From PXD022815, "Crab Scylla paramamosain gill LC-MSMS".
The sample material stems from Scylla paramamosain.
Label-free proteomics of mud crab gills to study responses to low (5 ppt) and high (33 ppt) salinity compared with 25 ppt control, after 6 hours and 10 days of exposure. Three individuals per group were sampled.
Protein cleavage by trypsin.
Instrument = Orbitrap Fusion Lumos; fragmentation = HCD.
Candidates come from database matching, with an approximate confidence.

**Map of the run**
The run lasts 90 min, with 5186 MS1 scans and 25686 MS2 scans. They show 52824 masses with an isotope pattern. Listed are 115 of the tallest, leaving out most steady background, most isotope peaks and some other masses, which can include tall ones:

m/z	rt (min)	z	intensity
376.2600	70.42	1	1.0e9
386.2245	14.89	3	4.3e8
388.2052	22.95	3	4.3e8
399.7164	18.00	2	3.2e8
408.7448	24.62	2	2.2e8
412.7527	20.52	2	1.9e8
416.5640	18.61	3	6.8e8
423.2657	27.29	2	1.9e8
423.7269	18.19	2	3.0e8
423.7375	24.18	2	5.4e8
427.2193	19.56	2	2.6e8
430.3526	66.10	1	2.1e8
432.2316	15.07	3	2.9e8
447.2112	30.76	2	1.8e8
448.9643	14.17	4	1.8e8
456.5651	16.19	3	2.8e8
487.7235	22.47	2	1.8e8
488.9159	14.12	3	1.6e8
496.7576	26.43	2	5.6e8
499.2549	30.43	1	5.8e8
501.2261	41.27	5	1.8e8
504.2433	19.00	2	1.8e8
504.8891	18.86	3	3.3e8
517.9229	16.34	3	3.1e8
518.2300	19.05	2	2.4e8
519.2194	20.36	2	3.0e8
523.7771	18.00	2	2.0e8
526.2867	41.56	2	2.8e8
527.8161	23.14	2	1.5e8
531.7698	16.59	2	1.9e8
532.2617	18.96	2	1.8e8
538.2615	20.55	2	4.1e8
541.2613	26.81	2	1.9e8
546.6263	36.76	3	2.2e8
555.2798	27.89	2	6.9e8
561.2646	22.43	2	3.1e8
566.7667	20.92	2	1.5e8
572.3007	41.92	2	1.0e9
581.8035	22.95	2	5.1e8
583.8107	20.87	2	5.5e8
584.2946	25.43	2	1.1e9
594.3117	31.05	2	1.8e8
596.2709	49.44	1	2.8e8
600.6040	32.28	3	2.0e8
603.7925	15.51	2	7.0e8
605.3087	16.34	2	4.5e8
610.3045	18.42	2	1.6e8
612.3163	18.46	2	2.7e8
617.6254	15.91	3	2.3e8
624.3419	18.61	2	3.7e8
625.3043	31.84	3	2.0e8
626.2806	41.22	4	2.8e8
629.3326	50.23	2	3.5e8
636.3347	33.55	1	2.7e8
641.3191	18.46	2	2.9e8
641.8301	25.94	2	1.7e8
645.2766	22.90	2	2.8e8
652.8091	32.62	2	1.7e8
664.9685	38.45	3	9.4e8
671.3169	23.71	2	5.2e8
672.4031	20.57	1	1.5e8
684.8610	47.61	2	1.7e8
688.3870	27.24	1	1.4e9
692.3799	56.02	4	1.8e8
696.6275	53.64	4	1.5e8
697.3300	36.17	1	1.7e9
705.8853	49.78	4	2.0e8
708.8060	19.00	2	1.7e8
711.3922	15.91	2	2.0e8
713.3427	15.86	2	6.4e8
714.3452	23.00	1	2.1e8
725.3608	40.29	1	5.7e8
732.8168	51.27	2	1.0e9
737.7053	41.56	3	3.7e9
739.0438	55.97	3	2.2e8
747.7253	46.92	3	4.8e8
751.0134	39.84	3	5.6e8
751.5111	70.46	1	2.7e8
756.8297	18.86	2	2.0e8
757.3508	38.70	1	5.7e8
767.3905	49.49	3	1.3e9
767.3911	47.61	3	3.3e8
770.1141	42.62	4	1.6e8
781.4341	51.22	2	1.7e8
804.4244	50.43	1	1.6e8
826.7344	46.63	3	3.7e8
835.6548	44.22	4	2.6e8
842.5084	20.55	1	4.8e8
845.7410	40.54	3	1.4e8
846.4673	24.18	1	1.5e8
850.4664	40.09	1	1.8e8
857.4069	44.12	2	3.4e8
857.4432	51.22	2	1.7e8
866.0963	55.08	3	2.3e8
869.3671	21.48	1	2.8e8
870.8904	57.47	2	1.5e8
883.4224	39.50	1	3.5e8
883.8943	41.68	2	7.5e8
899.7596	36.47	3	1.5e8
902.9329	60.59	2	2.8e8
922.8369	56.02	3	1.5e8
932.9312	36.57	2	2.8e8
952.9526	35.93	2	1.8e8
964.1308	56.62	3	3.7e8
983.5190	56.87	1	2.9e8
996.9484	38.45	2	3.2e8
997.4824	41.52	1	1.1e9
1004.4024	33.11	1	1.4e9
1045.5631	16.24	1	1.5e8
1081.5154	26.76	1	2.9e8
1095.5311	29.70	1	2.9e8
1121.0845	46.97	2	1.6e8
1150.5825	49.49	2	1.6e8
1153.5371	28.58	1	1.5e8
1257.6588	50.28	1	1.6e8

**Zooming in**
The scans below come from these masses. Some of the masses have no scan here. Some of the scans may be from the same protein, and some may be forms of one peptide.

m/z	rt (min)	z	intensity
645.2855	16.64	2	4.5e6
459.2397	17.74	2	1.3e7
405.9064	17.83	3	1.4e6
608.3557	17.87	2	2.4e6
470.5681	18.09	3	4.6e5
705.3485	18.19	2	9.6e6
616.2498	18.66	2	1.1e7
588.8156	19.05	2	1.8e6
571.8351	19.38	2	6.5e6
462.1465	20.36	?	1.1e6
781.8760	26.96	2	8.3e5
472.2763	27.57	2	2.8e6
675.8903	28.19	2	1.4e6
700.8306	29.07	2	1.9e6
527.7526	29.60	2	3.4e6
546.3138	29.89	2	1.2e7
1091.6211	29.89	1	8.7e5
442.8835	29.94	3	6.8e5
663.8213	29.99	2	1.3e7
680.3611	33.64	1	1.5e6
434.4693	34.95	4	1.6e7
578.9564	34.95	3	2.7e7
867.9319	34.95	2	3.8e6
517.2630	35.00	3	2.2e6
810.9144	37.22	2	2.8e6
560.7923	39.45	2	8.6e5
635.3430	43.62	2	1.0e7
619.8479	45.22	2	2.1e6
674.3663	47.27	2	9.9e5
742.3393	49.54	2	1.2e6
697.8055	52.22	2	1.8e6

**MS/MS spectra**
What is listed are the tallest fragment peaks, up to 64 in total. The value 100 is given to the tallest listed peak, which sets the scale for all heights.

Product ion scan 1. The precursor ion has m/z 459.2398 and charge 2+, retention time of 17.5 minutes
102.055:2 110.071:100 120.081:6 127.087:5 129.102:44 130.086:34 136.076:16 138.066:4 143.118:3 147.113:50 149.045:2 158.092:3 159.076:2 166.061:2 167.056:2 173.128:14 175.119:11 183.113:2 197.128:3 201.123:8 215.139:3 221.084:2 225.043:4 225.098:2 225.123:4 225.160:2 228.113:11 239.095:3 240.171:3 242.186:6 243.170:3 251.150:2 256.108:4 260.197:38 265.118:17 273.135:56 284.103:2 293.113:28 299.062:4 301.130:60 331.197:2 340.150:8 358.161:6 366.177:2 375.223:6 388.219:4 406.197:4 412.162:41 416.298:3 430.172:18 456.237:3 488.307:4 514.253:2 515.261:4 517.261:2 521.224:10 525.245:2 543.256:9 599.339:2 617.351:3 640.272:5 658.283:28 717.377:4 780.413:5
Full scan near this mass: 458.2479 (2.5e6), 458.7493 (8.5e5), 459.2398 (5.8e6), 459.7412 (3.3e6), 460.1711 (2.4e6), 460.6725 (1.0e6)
Ions assigned: y1 147.113, y2 260.197, y3 375.223, y4 488.307, y5 617.351, y6 780.413, b2 301.130, b3 430.172, b4 543.256, b5 658.283, y1-H2O 129.102, y1-NH3 130.086, y2-H2O 242.186, y2-NH3 243.170, y5-H2O 599.339, b3-H2O 412.162, b4-H2O 525.245, b5-H2O 640.272, a2 273.135, a4 515.261, internal YE-CO 265.118, internal YE 293.113, internal ELD-H2O 340.150, internal ELD 358.161, internal YEL 406.197, internal YELD 521.224, imm. E 102.055, imm. H 110.071, imm. Y 136.076
Ranking: {"HYELDLK": "99%"}
Protein: Discoidal lipoprotein and beta-glucan binding protein (A0A7T1ND56)

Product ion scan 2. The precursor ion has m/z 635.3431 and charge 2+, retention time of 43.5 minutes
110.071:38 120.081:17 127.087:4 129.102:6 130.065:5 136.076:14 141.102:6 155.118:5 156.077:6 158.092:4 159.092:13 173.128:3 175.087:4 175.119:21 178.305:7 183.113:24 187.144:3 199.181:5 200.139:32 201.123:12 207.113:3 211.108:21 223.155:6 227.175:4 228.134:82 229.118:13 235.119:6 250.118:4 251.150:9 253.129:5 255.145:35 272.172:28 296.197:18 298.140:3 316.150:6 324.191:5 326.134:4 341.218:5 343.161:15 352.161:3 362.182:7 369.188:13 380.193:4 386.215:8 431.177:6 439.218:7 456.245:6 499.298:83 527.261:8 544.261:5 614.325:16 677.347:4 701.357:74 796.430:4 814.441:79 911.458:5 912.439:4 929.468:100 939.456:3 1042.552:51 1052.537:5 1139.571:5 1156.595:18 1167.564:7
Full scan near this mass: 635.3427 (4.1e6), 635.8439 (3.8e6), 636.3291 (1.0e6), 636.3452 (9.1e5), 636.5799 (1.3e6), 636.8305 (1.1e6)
Ions assigned: y1 175.119, y2 272.172, y3 386.215, y4 499.298, y5 614.325, y6 701.357, y7 814.441, y8 929.468, y9 1042.552, y10 1156.595, b2 228.134, b3 341.218, b4 456.245, y1-NH3 158.092, y2-NH3 255.145, y3-NH3 369.188, y7-H2O 796.430, y8-H2O 911.458, y8-NH3 912.439, y10-NH3 1139.571, b2-NH3 211.108, b3-NH3 324.191, b4-NH3 439.218, a2 200.139, internal IS-CO 173.128, internal IS-H2O 183.113, internal IS 201.123, internal ID 229.118, internal DIS-H2O 298.140, internal DIS 316.150, internal NID 343.161, internal DISD 431.177
Ranking: {"INIDISDLNPR": "99%"}
Protein: Discoidal lipoprotein and beta-glucan binding protein (A0A7T1ND56)

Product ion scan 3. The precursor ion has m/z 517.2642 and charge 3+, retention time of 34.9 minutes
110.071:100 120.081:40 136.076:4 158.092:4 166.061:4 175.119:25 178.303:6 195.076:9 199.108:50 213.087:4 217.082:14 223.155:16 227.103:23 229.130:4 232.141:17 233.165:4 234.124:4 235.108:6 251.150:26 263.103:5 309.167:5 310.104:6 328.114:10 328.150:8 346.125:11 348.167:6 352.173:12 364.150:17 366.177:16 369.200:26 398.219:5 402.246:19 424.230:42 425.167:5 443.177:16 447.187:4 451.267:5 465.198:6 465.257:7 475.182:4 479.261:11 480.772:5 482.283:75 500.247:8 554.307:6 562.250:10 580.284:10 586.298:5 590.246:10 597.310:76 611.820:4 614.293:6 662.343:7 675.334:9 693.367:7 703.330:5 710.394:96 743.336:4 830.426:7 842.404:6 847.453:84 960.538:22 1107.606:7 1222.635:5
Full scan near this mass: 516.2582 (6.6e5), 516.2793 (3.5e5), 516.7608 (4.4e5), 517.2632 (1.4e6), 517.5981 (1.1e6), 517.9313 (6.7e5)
Ions assigned: y1 175.119, y2 232.141, y3 369.200, y4 482.283, y5 597.310, y6 710.394, y7 847.453, y7^2 424.230, y8 960.538, y8^2 480.772, y9 1107.606, y9^2 554.307, y10 1222.635, y10^2 611.820, y11^2 662.343, b2 227.103, b3 328.150, b4 443.177, b5 590.246, b6 703.330, y1-NH3 158.092, y3-NH3 352.173, y4-NH3 465.257, y5-NH3 580.284, y6-NH3 693.367, y7-NH3 830.426, b4-H2O 425.167, a2 199.108, a5 562.250, a6 675.334, internal TD 217.082, internal LH-CO 223.155, internal DF-CO 235.108, internal LH 251.150, internal DF 263.103, internal ETD-H2O 328.114, internal ETD 346.125, internal TDF 364.150, internal HLD 366.177, internal FLH 398.219, internal LHLD 479.261, imm. H 110.071, imm. F 120.081
Ranking: {"PETDFLHLDIHGR": "99%"}
Protein: Discoidal lipoprotein and beta-glucan binding protein (A0A7T1ND56)

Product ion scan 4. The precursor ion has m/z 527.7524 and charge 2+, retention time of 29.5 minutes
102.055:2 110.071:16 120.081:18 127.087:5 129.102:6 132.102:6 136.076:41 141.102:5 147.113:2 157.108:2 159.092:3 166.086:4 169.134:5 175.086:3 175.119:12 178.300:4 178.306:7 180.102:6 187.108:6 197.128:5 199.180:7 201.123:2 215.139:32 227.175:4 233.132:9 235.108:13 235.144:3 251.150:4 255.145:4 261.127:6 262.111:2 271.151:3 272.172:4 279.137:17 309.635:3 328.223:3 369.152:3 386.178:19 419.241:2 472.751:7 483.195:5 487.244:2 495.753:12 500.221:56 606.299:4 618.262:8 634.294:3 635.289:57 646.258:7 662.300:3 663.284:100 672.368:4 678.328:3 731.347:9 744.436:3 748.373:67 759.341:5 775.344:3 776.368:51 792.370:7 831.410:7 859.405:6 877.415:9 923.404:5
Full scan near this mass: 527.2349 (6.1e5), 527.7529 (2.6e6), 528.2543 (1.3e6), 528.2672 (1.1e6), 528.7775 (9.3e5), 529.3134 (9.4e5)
Ions assigned: y1 132.102, y2 279.137, b2 271.151, b3 386.178, b4 500.221, b5 663.284, b6 776.368, b7 923.404, y2-CH4SO 215.139, y2-H2O 261.127, y3-CH4SO 328.223, b3-NH3 369.152, b4-NH3 483.195, b5-NH3 646.258, b6-NH3 759.341, b7-CH4SO 859.405, a5 635.289, a6 748.373, prec-CH4SO^2 495.753, imm. Y 136.076
Ranking: {"RNDNYLM(+15.99)L": "99%"}
Protein: Discoidal lipoprotein and beta-glucan binding protein (A0A7T1ND56)

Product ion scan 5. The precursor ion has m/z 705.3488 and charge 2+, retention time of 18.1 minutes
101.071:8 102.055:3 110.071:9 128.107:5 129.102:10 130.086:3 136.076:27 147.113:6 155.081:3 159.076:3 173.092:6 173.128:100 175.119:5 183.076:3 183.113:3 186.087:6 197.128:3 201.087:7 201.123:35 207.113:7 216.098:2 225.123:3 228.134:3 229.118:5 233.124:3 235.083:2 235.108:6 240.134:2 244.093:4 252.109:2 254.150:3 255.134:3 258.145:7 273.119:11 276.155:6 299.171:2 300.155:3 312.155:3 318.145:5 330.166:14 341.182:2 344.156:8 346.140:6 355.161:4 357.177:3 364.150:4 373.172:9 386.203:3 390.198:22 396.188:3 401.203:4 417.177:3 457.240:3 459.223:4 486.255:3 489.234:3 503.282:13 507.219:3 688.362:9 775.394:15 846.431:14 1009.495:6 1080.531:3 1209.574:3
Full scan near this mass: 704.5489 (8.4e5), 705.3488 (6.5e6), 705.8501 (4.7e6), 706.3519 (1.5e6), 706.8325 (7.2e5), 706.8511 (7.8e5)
Ions assigned: y1 147.113, y2 276.155, y3 390.198, y4 503.282, y6 688.362, y7 775.394, y8 846.431, y9 1009.495, y10 1080.531, y11 1209.574, b2 201.123, b3 330.166, b4 401.203, y1-H2O 129.102, y1-NH3 130.086, y2-H2O 258.145, y3-NH3 373.172, y4-NH3 486.255, b2-H2O 183.113, b3-H2O 312.155, a2 173.128, internal AS 159.076, internal EA-CO 173.092, internal EA-H2O 183.076, internal GQ 186.087, internal EA 201.087, internal AY-CO 207.113, internal ASG 216.098, internal IN 228.134, internal VE 229.118, internal AY 235.108, internal NE 244.093, internal SGQ 273.119, internal GQI 299.171, internal VEA 300.155, internal ASGQ 344.156, internal EAY-H2O 346.140, internal INE 357.177, internal EAY 364.150, internal SGQI 386.203, imm. Q 101.071, imm. E 102.055, imm. Y 136.076
Ranking: {"TVEAYASGQINEK": "99%"}
Protein: Discoidal lipoprotein and beta-glucan binding protein (A0A7T1ND56)

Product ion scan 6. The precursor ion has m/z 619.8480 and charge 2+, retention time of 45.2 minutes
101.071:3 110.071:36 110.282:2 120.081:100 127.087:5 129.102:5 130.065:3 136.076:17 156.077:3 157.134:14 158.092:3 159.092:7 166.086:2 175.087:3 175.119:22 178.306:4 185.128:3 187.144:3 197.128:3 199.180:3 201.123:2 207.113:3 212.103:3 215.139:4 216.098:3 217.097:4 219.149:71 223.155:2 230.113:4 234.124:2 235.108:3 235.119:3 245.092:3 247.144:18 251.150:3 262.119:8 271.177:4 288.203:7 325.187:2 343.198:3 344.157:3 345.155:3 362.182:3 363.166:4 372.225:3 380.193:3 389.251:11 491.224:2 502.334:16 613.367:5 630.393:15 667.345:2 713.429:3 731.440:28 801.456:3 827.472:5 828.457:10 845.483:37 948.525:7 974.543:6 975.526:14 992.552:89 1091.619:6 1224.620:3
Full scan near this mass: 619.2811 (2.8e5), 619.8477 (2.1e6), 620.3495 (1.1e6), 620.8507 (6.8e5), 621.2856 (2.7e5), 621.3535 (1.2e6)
Ions assigned: y1 175.119, y2 288.203, y3 389.251, y4 502.334, y5 630.393, y6 731.440, y7 845.483, y8 992.552, y9 1091.619, b2 247.144, y1-NH3 158.092, y2-NH3 271.177, y3-NH3 372.225, y5-NH3 613.367, y6-H2O 713.429, y7-H2O 827.472, y7-NH3 828.457, y8-H2O 974.543, y8-NH3 975.526, b4-NH3 491.224, a2 219.149, internal LT-CO 187.144, internal LT-H2O 197.128, internal TQ-H2O 212.103, internal LT 215.139, internal NT 216.098, internal TQ 230.113, internal FN-CO 234.124, internal FN 262.119, internal TQL-H2O 325.187, internal TQL 343.198, internal NTQ 344.157, internal FNT-H2O 345.155, internal FNT 363.166, imm. Q 101.071, imm. F 120.081
Ranking: {"FVFNTQLTIR": "99%"}
Protein: Discoidal lipoprotein and beta-glucan binding protein (A0A7T1ND56)

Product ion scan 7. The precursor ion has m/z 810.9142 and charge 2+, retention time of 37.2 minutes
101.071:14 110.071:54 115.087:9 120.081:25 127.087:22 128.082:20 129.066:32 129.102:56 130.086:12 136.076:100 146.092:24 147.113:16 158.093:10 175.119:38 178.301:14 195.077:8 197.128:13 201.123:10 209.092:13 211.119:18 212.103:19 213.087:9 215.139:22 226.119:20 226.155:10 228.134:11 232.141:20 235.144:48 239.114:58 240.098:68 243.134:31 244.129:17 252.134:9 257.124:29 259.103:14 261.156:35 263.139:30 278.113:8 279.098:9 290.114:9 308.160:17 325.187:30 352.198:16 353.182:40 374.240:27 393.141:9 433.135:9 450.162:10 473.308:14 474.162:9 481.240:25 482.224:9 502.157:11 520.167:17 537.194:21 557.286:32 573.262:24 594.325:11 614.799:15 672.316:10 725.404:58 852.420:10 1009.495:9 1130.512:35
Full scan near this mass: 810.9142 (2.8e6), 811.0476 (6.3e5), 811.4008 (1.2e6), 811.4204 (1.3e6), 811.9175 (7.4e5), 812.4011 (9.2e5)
Ions assigned: y1 147.113, y2 261.156, y3 374.240, y4 473.308, y9 1009.495, b2 257.124, y1-H2O 129.102, y1-NH3 130.086, y2-NH3 244.129, b2-H2O 239.114, b2-NH3 240.098, b3-H2O 352.198, b3-NH3 353.182, b4-H2O 481.240, b4-NH3 482.224, b5-H2O 594.325, b8-H2O 852.420, b10-H2O 1130.512, a1 101.071, internal SGN 259.103, internal NYD 393.141, internal GNYD 450.162, imm. Y 136.076
Ranking: {"QQIELSGNYDVLNK": "90%"}
Protein: Discoidal lipoprotein and beta-glucan binding protein (A0A7T1ND56)

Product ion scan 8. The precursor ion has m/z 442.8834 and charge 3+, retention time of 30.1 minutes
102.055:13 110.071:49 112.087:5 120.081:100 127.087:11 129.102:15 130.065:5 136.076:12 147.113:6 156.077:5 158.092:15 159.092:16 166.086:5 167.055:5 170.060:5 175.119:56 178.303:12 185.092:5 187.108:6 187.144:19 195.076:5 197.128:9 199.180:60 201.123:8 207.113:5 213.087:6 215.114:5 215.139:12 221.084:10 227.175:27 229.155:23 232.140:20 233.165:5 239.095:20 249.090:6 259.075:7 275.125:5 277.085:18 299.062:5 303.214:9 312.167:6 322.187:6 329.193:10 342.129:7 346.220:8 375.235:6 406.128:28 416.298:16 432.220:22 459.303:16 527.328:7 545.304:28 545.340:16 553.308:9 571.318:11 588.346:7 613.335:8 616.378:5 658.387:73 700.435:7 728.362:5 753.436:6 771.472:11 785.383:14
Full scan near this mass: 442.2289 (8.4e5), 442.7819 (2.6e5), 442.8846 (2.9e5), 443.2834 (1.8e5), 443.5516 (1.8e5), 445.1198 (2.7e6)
Ions assigned: y1 175.119, y2 346.220, y3 459.303, y4 588.346, b2 277.085, b3 406.128, y1-NH3 158.092, y2-NH3 329.193, y4-NH3 571.318, b2-CH4SO 213.087, b2-H2O 259.075, b3-CH4SO 342.129, a2 249.090, imm. E 102.055, imm. R-NH3 112.087, imm. F 120.081
Ranking: {"M(+15.99)EEVSFEIK(+43.01)R": "90%"}
Protein: Discoidal lipoprotein and beta-glucan binding protein (A0A7T1ND56)

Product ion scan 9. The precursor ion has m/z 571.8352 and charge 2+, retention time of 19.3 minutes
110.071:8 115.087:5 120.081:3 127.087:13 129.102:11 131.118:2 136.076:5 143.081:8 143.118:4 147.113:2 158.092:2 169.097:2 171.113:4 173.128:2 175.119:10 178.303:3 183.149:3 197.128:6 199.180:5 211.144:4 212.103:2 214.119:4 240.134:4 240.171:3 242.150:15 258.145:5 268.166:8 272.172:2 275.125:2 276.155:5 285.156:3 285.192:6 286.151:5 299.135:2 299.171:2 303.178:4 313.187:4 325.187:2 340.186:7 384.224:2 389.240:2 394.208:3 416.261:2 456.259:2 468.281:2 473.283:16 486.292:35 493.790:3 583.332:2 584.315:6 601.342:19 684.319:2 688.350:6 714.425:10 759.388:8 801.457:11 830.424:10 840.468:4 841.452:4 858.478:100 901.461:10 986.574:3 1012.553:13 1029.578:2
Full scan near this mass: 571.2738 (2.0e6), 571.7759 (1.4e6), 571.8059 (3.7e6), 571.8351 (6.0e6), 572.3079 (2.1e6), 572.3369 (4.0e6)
Ions assigned: y1 175.119, y2 303.178, y3 416.261, y4 473.283, y5 601.342, y6 714.425, y7 801.457, y8 858.478, y9 1029.578, b2 285.192, y1-NH3 158.092, y2-NH3 286.151, y4-NH3 456.259, y5-NH3 584.315, y8-H2O 840.468, y8-NH3 841.452, y9-NH3 1012.553, b2-NH3 268.166, b3-NH3 325.187, internal GI-CO 143.118, internal GI 171.113, internal GSI-H2O 240.134, internal IQ 242.150, internal GSI 258.145, internal IQG 299.171
Ranking: {"LK(+43.01)GSIQGIQR": "80%", "(+43.01)-LKGSIQGIQR": "10%"}
The fragments leave the site open.
Protein: Discoidal lipoprotein and beta-glucan binding protein (A0A7T1ND56)

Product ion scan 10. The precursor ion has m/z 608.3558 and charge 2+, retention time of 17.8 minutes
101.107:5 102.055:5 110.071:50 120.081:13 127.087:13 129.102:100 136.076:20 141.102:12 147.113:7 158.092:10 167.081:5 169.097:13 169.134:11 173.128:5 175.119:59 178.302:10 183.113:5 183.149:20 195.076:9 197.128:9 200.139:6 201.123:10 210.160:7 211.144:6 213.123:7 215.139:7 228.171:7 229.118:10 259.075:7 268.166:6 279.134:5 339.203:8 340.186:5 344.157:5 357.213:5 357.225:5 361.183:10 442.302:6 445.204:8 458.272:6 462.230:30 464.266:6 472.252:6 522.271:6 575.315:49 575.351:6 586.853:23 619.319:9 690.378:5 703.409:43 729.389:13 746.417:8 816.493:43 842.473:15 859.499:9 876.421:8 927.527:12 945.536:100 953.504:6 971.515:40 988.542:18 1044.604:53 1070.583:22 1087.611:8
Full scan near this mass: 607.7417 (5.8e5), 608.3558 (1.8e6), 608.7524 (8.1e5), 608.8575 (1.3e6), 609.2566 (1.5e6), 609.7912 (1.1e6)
Ions assigned: y1 175.119, y3 361.183, y4 462.230, y5 575.315, y6 746.417, y7 859.499, y8 988.542, y9 1087.611, b2 228.171, b3 357.213, y1-NH3 158.092, y3-NH3 344.157, y4-NH3 445.204, y6-NH3 729.389, y7-NH3 842.473, y8-NH3 971.515, y9-NH3 1070.583, b2-H2O 210.160, b2-NH3 211.144, b3-H2O 339.203, b3-NH3 340.186, a1 101.107, imm. E 102.055
Ranking: {"KVELK(+43.01)ITGER": "85%"}
Protein: Discoidal lipoprotein and beta-glucan binding protein (A0A7T1ND56)

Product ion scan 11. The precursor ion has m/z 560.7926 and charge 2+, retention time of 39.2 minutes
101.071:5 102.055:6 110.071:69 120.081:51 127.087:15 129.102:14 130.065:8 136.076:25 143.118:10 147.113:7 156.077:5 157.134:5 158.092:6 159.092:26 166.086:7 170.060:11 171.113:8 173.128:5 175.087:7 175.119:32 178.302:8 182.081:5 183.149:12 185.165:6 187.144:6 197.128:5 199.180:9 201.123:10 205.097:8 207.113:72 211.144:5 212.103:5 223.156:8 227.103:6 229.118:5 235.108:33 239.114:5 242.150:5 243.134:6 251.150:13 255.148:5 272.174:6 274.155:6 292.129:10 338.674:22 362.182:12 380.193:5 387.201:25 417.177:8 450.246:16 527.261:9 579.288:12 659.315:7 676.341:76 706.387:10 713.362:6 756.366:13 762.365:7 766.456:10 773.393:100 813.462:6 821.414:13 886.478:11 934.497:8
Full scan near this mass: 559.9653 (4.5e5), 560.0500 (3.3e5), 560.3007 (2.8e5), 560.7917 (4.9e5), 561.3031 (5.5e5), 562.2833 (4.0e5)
Ions assigned: y1 175.119, y3 450.246, y4 579.288, y5 676.341, y5^2 338.674, y6 773.393, y6^2 387.201, y7 886.478, b2 235.108, y1-NH3 158.092, y5-NH3 659.315, y6-NH3 756.366, a2 207.113, internal LP-CO 183.149, internal LP 211.144, internal PE 227.103, imm. Q 101.071, imm. E 102.055, imm. F 120.081
Ranking: {"SFLPPEFQR": "99%"}
Protein: Discoidal lipoprotein and beta-glucan binding protein (A0A7T1ND56)

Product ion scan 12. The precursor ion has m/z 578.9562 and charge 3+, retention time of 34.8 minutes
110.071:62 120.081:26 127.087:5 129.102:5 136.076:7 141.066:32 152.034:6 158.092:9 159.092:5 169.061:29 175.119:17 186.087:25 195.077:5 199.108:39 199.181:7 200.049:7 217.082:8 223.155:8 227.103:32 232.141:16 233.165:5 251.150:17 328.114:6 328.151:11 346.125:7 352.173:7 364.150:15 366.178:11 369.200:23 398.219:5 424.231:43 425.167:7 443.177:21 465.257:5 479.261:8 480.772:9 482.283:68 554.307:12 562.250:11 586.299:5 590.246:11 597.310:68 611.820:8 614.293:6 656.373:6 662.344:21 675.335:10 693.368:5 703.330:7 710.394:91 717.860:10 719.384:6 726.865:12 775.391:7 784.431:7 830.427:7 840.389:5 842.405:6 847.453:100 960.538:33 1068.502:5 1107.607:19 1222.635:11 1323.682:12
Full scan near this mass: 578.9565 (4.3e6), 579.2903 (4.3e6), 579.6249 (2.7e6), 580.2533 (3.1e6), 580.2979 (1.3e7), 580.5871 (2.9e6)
Relative to scan 3, the neutral mass is about 185.08 Da heavier. Recurring here: that scan's y7^2, y8, y8^2, y9, y9^2, y10, y10^2 and y11^2.
Ions assigned: y1 175.119, y2 232.141, y3 369.200, y4 482.283, y5 597.310, y6 710.394, y7 847.453, y7^2 424.231, y8 960.538, y8^2 480.772, y9 1107.607, y9^2 554.307, y10 1222.635, y10^2 611.820, y11 1323.682, y11^2 662.344, y12^2 726.865, y13^2 775.391, b2 186.087, y3-NH3 352.173, y4-NH3 465.257, y6-NH3 693.368, y7-NH3 830.427, y12-H2O^2 717.860, b2-NH3 169.061, a2 158.092, internal PE-CO 199.108, internal TD 217.082, internal LH-CO 223.155, internal PE 227.103, internal LH 251.150, internal ETD-H2O 328.114, internal PET 328.151, internal ETD 346.125, internal TDF 364.150, internal HLD 366.178, internal FLH 398.219, internal PETD 443.177, internal LHLD 479.261, internal PETDF 590.246, internal PETDFL 703.330, imm. H 110.071, imm. F 120.081
Ranking: {"ANPETDFLHLDIHGR": "99%"}
Protein: Discoidal lipoprotein and beta-glucan binding protein (A0A7T1ND56)

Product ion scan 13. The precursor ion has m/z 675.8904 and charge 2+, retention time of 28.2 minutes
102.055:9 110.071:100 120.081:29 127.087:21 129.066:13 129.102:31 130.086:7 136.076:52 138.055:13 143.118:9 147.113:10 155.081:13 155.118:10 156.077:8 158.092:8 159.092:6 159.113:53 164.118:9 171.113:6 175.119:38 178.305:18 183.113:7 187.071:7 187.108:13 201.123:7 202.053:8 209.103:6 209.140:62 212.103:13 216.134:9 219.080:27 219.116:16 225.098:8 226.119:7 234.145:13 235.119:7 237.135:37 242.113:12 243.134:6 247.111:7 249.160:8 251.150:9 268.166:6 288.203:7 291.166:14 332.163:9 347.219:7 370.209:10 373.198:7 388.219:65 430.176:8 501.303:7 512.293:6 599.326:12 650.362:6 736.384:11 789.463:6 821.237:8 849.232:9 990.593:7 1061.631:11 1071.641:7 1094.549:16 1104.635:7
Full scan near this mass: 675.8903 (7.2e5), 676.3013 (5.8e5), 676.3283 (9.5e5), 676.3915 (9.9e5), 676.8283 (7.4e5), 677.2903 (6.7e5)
Ions assigned: y1 147.113, y2 234.145, y3 291.166, y4 388.219, y5 501.303, b2 237.135, b5 650.362, y1-H2O 129.102, y1-NH3 130.086, y2-H2O 216.134, y4-H2O 370.209, a2 209.140, internal PGS 242.113, internal LPG 268.166, imm. E 102.055, imm. H 110.071
Ranking: {"HVK(+43.01)IEVTLPGSK": "80%"}
Protein: Discoidal lipoprotein and beta-glucan binding protein (A0A7T1ND56), if the peptide is right

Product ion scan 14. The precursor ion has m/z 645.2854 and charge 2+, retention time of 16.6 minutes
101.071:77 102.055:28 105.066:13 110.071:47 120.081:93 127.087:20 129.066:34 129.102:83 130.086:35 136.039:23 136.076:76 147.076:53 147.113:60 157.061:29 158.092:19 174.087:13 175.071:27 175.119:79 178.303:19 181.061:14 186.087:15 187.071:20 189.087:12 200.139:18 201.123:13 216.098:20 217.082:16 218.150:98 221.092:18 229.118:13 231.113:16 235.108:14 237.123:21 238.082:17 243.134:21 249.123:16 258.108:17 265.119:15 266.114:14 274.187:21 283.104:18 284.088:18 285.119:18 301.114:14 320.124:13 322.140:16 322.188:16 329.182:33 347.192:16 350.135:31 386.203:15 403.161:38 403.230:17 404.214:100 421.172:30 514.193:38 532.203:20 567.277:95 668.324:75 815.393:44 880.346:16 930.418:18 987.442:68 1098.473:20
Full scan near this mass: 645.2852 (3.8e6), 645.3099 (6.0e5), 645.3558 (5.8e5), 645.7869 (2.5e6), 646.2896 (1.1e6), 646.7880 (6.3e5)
Ions assigned: y1 147.113, y2 218.150, y3 347.192, y4 404.214, y5 567.277, y6 668.324, y7 815.393, y8 930.418, y9 987.442, b2 175.071, y1-H2O 129.102, y1-NH3 130.086, y2-H2O 200.139, y2-NH3 201.123, y3-H2O 329.182, y4-H2O 386.203, y10-NH3 1098.473, b2-H2O 157.061, b3-H2O 285.119, a2 147.076, internal QG-CO 158.092, internal QG 186.087, internal GE 187.071, internal SQ 216.098, internal YG 221.092, internal FT-H2O 231.113, internal TY-CO 237.123, internal FT 249.123, internal GEA 258.108, internal TY 265.119, internal QGD 301.114, internal GDF 320.124, internal TYG 322.140, internal YGE 350.135, internal GDFT 421.172, imm. Q 101.071, imm. E 102.055, imm. F 120.081, imm. Y 136.076
Ranking: {"SSQGDFTYGEAK": "99%"}
Protein: Discoidal lipoprotein and beta-glucan binding protein (A0A7T1ND56)

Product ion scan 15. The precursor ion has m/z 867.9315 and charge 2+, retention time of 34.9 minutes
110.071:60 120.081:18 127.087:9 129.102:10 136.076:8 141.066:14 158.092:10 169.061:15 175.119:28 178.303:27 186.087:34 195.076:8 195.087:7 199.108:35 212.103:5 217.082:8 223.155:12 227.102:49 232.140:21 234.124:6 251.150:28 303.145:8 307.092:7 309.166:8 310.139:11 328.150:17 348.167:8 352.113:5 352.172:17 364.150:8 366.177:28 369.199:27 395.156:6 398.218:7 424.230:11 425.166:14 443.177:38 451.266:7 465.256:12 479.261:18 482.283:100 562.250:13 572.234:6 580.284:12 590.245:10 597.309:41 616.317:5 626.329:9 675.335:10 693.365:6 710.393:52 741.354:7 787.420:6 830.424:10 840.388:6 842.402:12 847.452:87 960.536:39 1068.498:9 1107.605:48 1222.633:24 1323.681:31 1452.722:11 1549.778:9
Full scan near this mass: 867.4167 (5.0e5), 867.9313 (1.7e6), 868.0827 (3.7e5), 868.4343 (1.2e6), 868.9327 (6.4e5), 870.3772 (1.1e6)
The same neutral mass as scan 12, in a different charge state and at about the same time. Recurring here: scan 12's y5, y6, y7, y7^2, y8, y9, y10 and y11.
Ions assigned: y1 175.119, y2 232.140, y3 369.199, y4 482.283, y5 597.309, y6 710.393, y7 847.452, y7^2 424.230, y8 960.536, y9 1107.605, y10 1222.633, y11 1323.681, y12 1452.722, y13 1549.778, b2 186.087, y3-NH3 352.172, y4-NH3 465.256, y5-NH3 580.284, y6-NH3 693.365, y7-NH3 830.424, b2-NH3 169.061, b4-NH3 395.156, a2 158.092, internal HG 195.087, internal PE-CO 199.108, internal NP 212.103, internal TD 217.082, internal LH-CO 223.155, internal PE 227.102, internal LH 251.150, internal PET-H2O 310.139, internal PET 328.150, internal TDF 364.150, internal HLD 366.177, internal FLH 398.218, internal PETD 443.177, internal LHLD 479.261, internal PETDF 590.245, imm. H 110.071, imm. F 120.081
Ranking: {"ANPETDFLHLDIHGR": "99%"}
Protein: Discoidal lipoprotein and beta-glucan binding protein (A0A7T1ND56)

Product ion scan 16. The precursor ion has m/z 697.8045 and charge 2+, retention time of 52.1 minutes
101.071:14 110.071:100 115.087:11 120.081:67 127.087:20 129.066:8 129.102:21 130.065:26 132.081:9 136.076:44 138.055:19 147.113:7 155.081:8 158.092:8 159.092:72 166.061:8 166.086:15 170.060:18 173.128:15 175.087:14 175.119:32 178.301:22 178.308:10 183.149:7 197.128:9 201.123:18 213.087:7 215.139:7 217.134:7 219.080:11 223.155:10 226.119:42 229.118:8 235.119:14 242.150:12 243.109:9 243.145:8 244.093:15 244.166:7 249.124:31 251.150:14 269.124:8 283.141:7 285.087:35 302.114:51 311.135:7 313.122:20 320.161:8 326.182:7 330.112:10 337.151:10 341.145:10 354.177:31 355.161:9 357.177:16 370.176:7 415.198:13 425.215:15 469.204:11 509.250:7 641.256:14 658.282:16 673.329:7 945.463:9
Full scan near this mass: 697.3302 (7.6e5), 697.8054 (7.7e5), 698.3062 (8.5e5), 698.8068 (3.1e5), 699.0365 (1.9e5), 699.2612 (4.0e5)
Ions assigned: y1 166.086, y2 313.122, b2 302.114, b3 415.198, b5 658.282, y2-CH4SO 249.124, y3-CH4SO 320.161, y6-CH4SO 673.329, b5-NH3 641.256, internal QDP 341.145, internal PQQ 354.177, internal DIQ 357.177, internal PQQA 425.215, internal QDPQ 469.204, imm. Q 101.071, imm. F 120.081, imm. W 159.092
Ranking: {"WDIQDPQQAM(+15.99)F": "75%"}
Protein: Discoidal lipoprotein and beta-glucan binding protein (A0A7T1ND56), if the peptide is right

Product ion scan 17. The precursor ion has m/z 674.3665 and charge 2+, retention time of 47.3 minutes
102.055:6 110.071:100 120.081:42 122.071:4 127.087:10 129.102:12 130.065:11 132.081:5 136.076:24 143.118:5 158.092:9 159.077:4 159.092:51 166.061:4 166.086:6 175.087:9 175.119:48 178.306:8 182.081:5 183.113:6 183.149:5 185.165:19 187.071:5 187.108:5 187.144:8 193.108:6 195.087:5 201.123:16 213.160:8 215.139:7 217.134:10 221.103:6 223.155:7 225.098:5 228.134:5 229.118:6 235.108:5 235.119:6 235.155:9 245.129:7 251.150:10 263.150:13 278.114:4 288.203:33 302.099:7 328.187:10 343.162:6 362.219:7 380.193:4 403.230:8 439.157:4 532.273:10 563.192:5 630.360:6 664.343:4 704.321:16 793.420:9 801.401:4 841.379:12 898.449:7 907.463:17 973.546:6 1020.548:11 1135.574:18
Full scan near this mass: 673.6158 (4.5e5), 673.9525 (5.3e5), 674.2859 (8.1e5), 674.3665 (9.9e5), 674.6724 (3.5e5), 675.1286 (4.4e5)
Ions assigned: y1 175.119, y2 288.203, y3 403.230, y5 630.360, y6 793.420, y7 907.463, y8 1020.548, y9 1135.574, b2 213.160, b3 328.187, y1-NH3 158.092, a2 185.165, internal DIN 343.162, imm. Y 136.076
Ranking: {"VLDINYNIDLR": "99%"}
Protein: Discoidal lipoprotein and beta-glucan binding protein (A0A7T1ND56)

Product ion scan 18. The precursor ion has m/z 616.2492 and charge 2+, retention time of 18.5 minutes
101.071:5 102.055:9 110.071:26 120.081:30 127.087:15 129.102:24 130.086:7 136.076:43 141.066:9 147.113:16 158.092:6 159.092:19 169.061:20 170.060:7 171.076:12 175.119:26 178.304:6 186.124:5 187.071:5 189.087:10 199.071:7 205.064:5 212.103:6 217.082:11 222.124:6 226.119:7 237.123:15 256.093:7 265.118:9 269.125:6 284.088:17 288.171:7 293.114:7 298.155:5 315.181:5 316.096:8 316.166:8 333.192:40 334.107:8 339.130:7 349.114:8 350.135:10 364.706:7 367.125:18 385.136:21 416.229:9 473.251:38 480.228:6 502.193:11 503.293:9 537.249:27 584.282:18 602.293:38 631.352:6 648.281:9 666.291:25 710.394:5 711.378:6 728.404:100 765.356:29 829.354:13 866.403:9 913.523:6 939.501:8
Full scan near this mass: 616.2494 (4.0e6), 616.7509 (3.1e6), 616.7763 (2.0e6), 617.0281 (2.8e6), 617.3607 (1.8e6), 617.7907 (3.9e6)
Ions assigned: y1 147.113, y2 333.192, y3 480.228, y4 537.249, y5 666.291, y6 829.354, b2 187.071, y1-H2O 129.102, y1-NH3 130.086, y2-H2O 315.181, y2-NH3 316.166, y3-CH4SO 416.229, y4-CH4SO 473.251, y5-CH4SO 602.293, y5-H2O 648.281, y6-CH4SO 765.356, y7-CH4SO 866.403, b2-H2O 169.061, b3-H2O 284.088, b4-H2O 385.136, a1 102.055, internal EGM(+15.99)-H2O 316.096, internal EGM(+15.99) 334.107, internal YEG 350.135, imm. Y 136.076, imm. W 159.092
Ranking: {"EGDTYEGM(+15.99)WK": "99%"}
Protein: Discoidal lipoprotein and beta-glucan binding protein (A0A7T1ND56)

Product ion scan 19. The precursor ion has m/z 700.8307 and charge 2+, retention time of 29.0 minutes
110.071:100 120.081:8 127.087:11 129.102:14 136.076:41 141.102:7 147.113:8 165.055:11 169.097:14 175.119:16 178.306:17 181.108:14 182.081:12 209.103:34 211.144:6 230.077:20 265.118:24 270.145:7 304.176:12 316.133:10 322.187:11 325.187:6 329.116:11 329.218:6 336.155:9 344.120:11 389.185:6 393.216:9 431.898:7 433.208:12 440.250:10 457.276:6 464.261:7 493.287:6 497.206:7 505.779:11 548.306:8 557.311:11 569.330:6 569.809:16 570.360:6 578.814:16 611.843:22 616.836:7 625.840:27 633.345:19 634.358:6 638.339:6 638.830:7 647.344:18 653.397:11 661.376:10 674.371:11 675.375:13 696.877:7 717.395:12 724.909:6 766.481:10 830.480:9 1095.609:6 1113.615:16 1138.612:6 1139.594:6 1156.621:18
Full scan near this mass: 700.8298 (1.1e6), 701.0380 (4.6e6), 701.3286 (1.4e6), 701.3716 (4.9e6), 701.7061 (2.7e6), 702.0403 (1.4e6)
Ions assigned: y1 147.113, y3 393.216, y5 634.358, b2 230.077, b3 344.120, y1-H2O 129.102, y3-CH4SO 329.218, y4-CH4SO 457.276, y5-CH4SO 570.360, y6-CH4SO 717.395, y7-CH4SO 830.480, imm. Y 136.076
Ranking: {"NDNYLM(+15.99)LQM(+15.99)VK": "90%"}
Protein: Discoidal lipoprotein and beta-glucan binding protein (A0A7T1ND56)

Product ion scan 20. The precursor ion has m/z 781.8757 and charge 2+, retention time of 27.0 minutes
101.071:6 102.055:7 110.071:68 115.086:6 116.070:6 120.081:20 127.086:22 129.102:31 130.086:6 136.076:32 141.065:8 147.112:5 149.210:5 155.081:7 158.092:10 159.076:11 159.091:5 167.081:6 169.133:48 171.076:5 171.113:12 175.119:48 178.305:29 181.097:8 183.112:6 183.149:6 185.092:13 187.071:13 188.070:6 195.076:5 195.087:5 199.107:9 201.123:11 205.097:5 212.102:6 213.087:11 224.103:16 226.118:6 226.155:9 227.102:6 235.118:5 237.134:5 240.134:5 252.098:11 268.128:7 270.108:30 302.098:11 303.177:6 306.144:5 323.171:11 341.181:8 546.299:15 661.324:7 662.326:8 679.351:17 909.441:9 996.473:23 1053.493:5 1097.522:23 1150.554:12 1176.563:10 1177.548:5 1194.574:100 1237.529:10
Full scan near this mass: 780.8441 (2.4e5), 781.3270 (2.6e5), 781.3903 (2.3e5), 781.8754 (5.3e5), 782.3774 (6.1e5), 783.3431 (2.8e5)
Ions assigned: y1 175.119, y5 679.351, y7 909.441, y8 996.473, y9 1097.522, y10 1194.574, b3 270.108, y1-NH3 158.092, y5-NH3 662.326, y10-H2O 1176.563, y10-NH3 1177.548, b3-H2O 252.098, imm. Q 101.071, imm. E 102.055, imm. F 120.081
Ranking: {"DGPVPTSTEQQFTR": "99%"}
Protein: Discoidal lipoprotein and beta-glucan binding protein (A0A7T1ND56)

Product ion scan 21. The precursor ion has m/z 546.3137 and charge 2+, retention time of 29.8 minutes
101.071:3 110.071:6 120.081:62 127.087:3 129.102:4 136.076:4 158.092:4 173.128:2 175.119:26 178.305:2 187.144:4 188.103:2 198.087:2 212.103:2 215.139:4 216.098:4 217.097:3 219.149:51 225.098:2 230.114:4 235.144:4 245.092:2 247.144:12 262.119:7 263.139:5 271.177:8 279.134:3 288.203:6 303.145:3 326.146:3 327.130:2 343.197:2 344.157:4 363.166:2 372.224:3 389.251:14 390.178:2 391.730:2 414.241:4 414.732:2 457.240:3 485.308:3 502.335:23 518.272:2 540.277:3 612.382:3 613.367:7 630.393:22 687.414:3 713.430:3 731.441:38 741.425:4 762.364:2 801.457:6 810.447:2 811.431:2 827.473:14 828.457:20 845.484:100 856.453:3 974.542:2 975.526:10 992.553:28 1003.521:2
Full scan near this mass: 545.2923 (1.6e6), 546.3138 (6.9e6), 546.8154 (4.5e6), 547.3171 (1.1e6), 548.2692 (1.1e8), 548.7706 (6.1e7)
Compared with scan 6, this peptide measures about 147.07 Da lighter. Recurring here: scan 6's y1, y2, y3, y4, y5, y6, y7 and y8.
Ions assigned: y1 175.119, y2 288.203, y3 389.251, y4 502.335, y5 630.393, y6 731.441, y7 845.484, y8 992.553, b2 247.144, y1-NH3 158.092, y2-NH3 271.177, y3-NH3 372.224, y4-NH3 485.308, y5-H2O 612.382, y5-NH3 613.367, y6-H2O 713.430, y7-H2O 827.473, y7-NH3 828.457, y7-H2O^2 414.241, y7-NH3^2 414.732, y8-H2O 974.542, y8-NH3 975.526, b3-NH3 344.157, a2 219.149, internal LT-CO 187.144, internal NT-CO 188.103, internal NT-H2O 198.087, internal TQ-H2O 212.103, internal LT 215.139, internal NT 216.098, internal TQ 230.114, internal FN 262.119, internal TQL 343.197, internal FNT 363.166, internal NTQL 457.240, imm. Q 101.071, imm. F 120.081
Ranking: {"VFNTQLTIR": "99%"}
Protein: Discoidal lipoprotein and beta-glucan binding protein (A0A7T1ND56)

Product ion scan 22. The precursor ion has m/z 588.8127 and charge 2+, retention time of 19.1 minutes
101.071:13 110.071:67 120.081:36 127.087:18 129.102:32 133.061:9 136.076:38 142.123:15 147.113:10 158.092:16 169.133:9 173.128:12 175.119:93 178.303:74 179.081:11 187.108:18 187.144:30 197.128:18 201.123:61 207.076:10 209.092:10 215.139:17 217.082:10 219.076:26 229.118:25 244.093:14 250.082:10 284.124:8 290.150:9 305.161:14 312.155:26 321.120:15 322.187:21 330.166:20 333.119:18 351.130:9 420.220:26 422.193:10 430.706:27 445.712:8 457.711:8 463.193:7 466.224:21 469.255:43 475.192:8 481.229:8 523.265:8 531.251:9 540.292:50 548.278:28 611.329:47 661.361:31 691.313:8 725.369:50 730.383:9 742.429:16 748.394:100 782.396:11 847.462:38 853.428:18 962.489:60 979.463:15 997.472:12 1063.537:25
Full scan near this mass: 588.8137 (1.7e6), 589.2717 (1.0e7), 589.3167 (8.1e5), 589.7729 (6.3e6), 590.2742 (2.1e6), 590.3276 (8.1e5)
Ions assigned: y1 175.119, y4 420.220, y5 548.278, y6 661.361, y7 748.394, y8 847.462, y9 962.489, y10 1063.537, b2 215.139, b3 330.166, y1-NH3 158.092, y5-NH3 531.251, y7-H2O 730.383, y10-H2O^2 523.265, b2-H2O 197.128, b3-H2O 312.155, a2 187.144, imm. Q 101.071
Ranking: {"LTDVSLQGSTR": "99%"}
Protein: Discoidal lipoprotein and beta-glucan binding protein (A0A7T1ND56)

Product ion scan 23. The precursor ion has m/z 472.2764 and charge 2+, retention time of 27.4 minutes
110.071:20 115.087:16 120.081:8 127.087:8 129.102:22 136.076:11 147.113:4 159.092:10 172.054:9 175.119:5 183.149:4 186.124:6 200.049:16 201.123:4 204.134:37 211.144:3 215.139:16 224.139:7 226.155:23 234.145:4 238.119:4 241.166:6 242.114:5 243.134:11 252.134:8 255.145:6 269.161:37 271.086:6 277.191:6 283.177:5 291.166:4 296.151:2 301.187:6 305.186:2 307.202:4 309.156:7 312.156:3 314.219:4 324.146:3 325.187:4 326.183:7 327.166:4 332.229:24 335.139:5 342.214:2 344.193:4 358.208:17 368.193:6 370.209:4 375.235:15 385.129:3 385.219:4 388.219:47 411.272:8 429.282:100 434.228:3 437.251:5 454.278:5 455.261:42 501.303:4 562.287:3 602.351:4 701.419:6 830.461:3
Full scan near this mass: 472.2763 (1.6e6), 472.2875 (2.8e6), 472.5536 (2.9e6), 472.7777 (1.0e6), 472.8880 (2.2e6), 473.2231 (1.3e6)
Ions assigned: y1 147.113, y2 234.145, y3 291.166, y4 388.219, y5 501.303, y6 602.351, y7 701.419, y8 830.461, b2 243.134, y1-H2O 129.102, y4-H2O 370.209, a2 215.139
Ranking: {"IEVTLPGSK": "99%"}
Protein: Discoidal lipoprotein and beta-glucan binding protein (A0A7T1ND56)

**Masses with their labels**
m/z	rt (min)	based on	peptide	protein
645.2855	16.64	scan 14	SSQGDFTYGEAK	Discoidal lipoprotein and beta-glucan binding protein (A0A7T1ND56)
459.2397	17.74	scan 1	HYELDLK	Discoidal lipoprotein and beta-glucan binding protein (A0A7T1ND56)
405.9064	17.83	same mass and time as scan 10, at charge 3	KVELK(+43.01)ITGER	Discoidal lipoprotein and beta-glucan binding protein (A0A7T1ND56)
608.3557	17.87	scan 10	KVELK(+43.01)ITGER	Discoidal lipoprotein and beta-glucan binding protein (A0A7T1ND56)
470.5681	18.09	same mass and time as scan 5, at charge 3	TVEAYASGQINEK	Discoidal lipoprotein and beta-glucan binding protein (A0A7T1ND56)
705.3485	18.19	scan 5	TVEAYASGQINEK	Discoidal lipoprotein and beta-glucan binding protein (A0A7T1ND56)
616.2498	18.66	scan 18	EGDTYEGM(+15.99)WK	Discoidal lipoprotein and beta-glucan binding protein (A0A7T1ND56)
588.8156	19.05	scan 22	LTDVSLQGSTR	Discoidal lipoprotein and beta-glucan binding protein (A0A7T1ND56)
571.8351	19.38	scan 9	LK(+43.01)GSIQGIQR (site uncertain)	Discoidal lipoprotein and beta-glucan binding protein (A0A7T1ND56)
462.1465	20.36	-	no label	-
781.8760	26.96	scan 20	DGPVPTSTEQQFTR	Discoidal lipoprotein and beta-glucan binding protein (A0A7T1ND56)
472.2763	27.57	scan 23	IEVTLPGSK	Discoidal lipoprotein and beta-glucan binding protein (A0A7T1ND56)
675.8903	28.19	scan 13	HVK(+43.01)IEVTLPGSK (uncertain)	Discoidal lipoprotein and beta-glucan binding protein (A0A7T1ND56), if the peptide is right
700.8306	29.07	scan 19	NDNYLM(+15.99)LQM(+15.99)VK	Discoidal lipoprotein and beta-glucan binding protein (A0A7T1ND56)
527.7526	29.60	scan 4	RNDNYLM(+15.99)L	Discoidal lipoprotein and beta-glucan binding protein (A0A7T1ND56)
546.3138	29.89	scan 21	VFNTQLTIR	Discoidal lipoprotein and beta-glucan binding protein (A0A7T1ND56)
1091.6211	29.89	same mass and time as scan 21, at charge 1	VFNTQLTIR	Discoidal lipoprotein and beta-glucan binding protein (A0A7T1ND56)
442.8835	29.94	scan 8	M(+15.99)EEVSFEIK(+43.01)R	Discoidal lipoprotein and beta-glucan binding protein (A0A7T1ND56)
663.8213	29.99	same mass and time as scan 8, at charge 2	M(+15.99)EEVSFEIK(+43.01)R	Discoidal lipoprotein and beta-glucan binding protein (A0A7T1ND56)
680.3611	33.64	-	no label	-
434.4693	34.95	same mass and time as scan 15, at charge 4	ANPETDFLHLDIHGR	Discoidal lipoprotein and beta-glucan binding protein (A0A7T1ND56)
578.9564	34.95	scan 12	ANPETDFLHLDIHGR	Discoidal lipoprotein and beta-glucan binding protein (A0A7T1ND56)
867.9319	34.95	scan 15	ANPETDFLHLDIHGR	Discoidal lipoprotein and beta-glucan binding protein (A0A7T1ND56)
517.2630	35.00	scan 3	PETDFLHLDIHGR	Discoidal lipoprotein and beta-glucan binding protein (A0A7T1ND56)
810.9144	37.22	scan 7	QQIELSGNYDVLNK	Discoidal lipoprotein and beta-glucan binding protein (A0A7T1ND56)
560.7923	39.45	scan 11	SFLPPEFQR	Discoidal lipoprotein and beta-glucan binding protein (A0A7T1ND56)
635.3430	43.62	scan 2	INIDISDLNPR	Discoidal lipoprotein and beta-glucan binding protein (A0A7T1ND56)
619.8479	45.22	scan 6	FVFNTQLTIR	Discoidal lipoprotein and beta-glucan binding protein (A0A7T1ND56)
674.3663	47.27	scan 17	VLDINYNIDLR	Discoidal lipoprotein and beta-glucan binding protein (A0A7T1ND56)
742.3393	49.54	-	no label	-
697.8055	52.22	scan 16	WDIQDPQQAM(+15.99)F (uncertain)	Discoidal lipoprotein and beta-glucan binding protein (A0A7T1ND56), if the peptide is right

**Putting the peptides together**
- Scans 1, 2, 3, 4, 5, 6, 7, 8, 9, 10, 11, 12, 14, 15, 17, 18, 19, 20, 21, 22 and 23: 20 peptides of Discoidal lipoprotein and beta-glucan binding protein (A0A7T1ND56). These scans cover residues 85-95, 265-278, 3026-3057, 3088-3110, 3118-3124, 3237-3251, 3336-3344, 3347-3357, 3458-3467, 3498-3509, 3539-3562, 3571-3581 and 3592-3600 of its 4831 residues. Scans 13 and 16 may belong here too.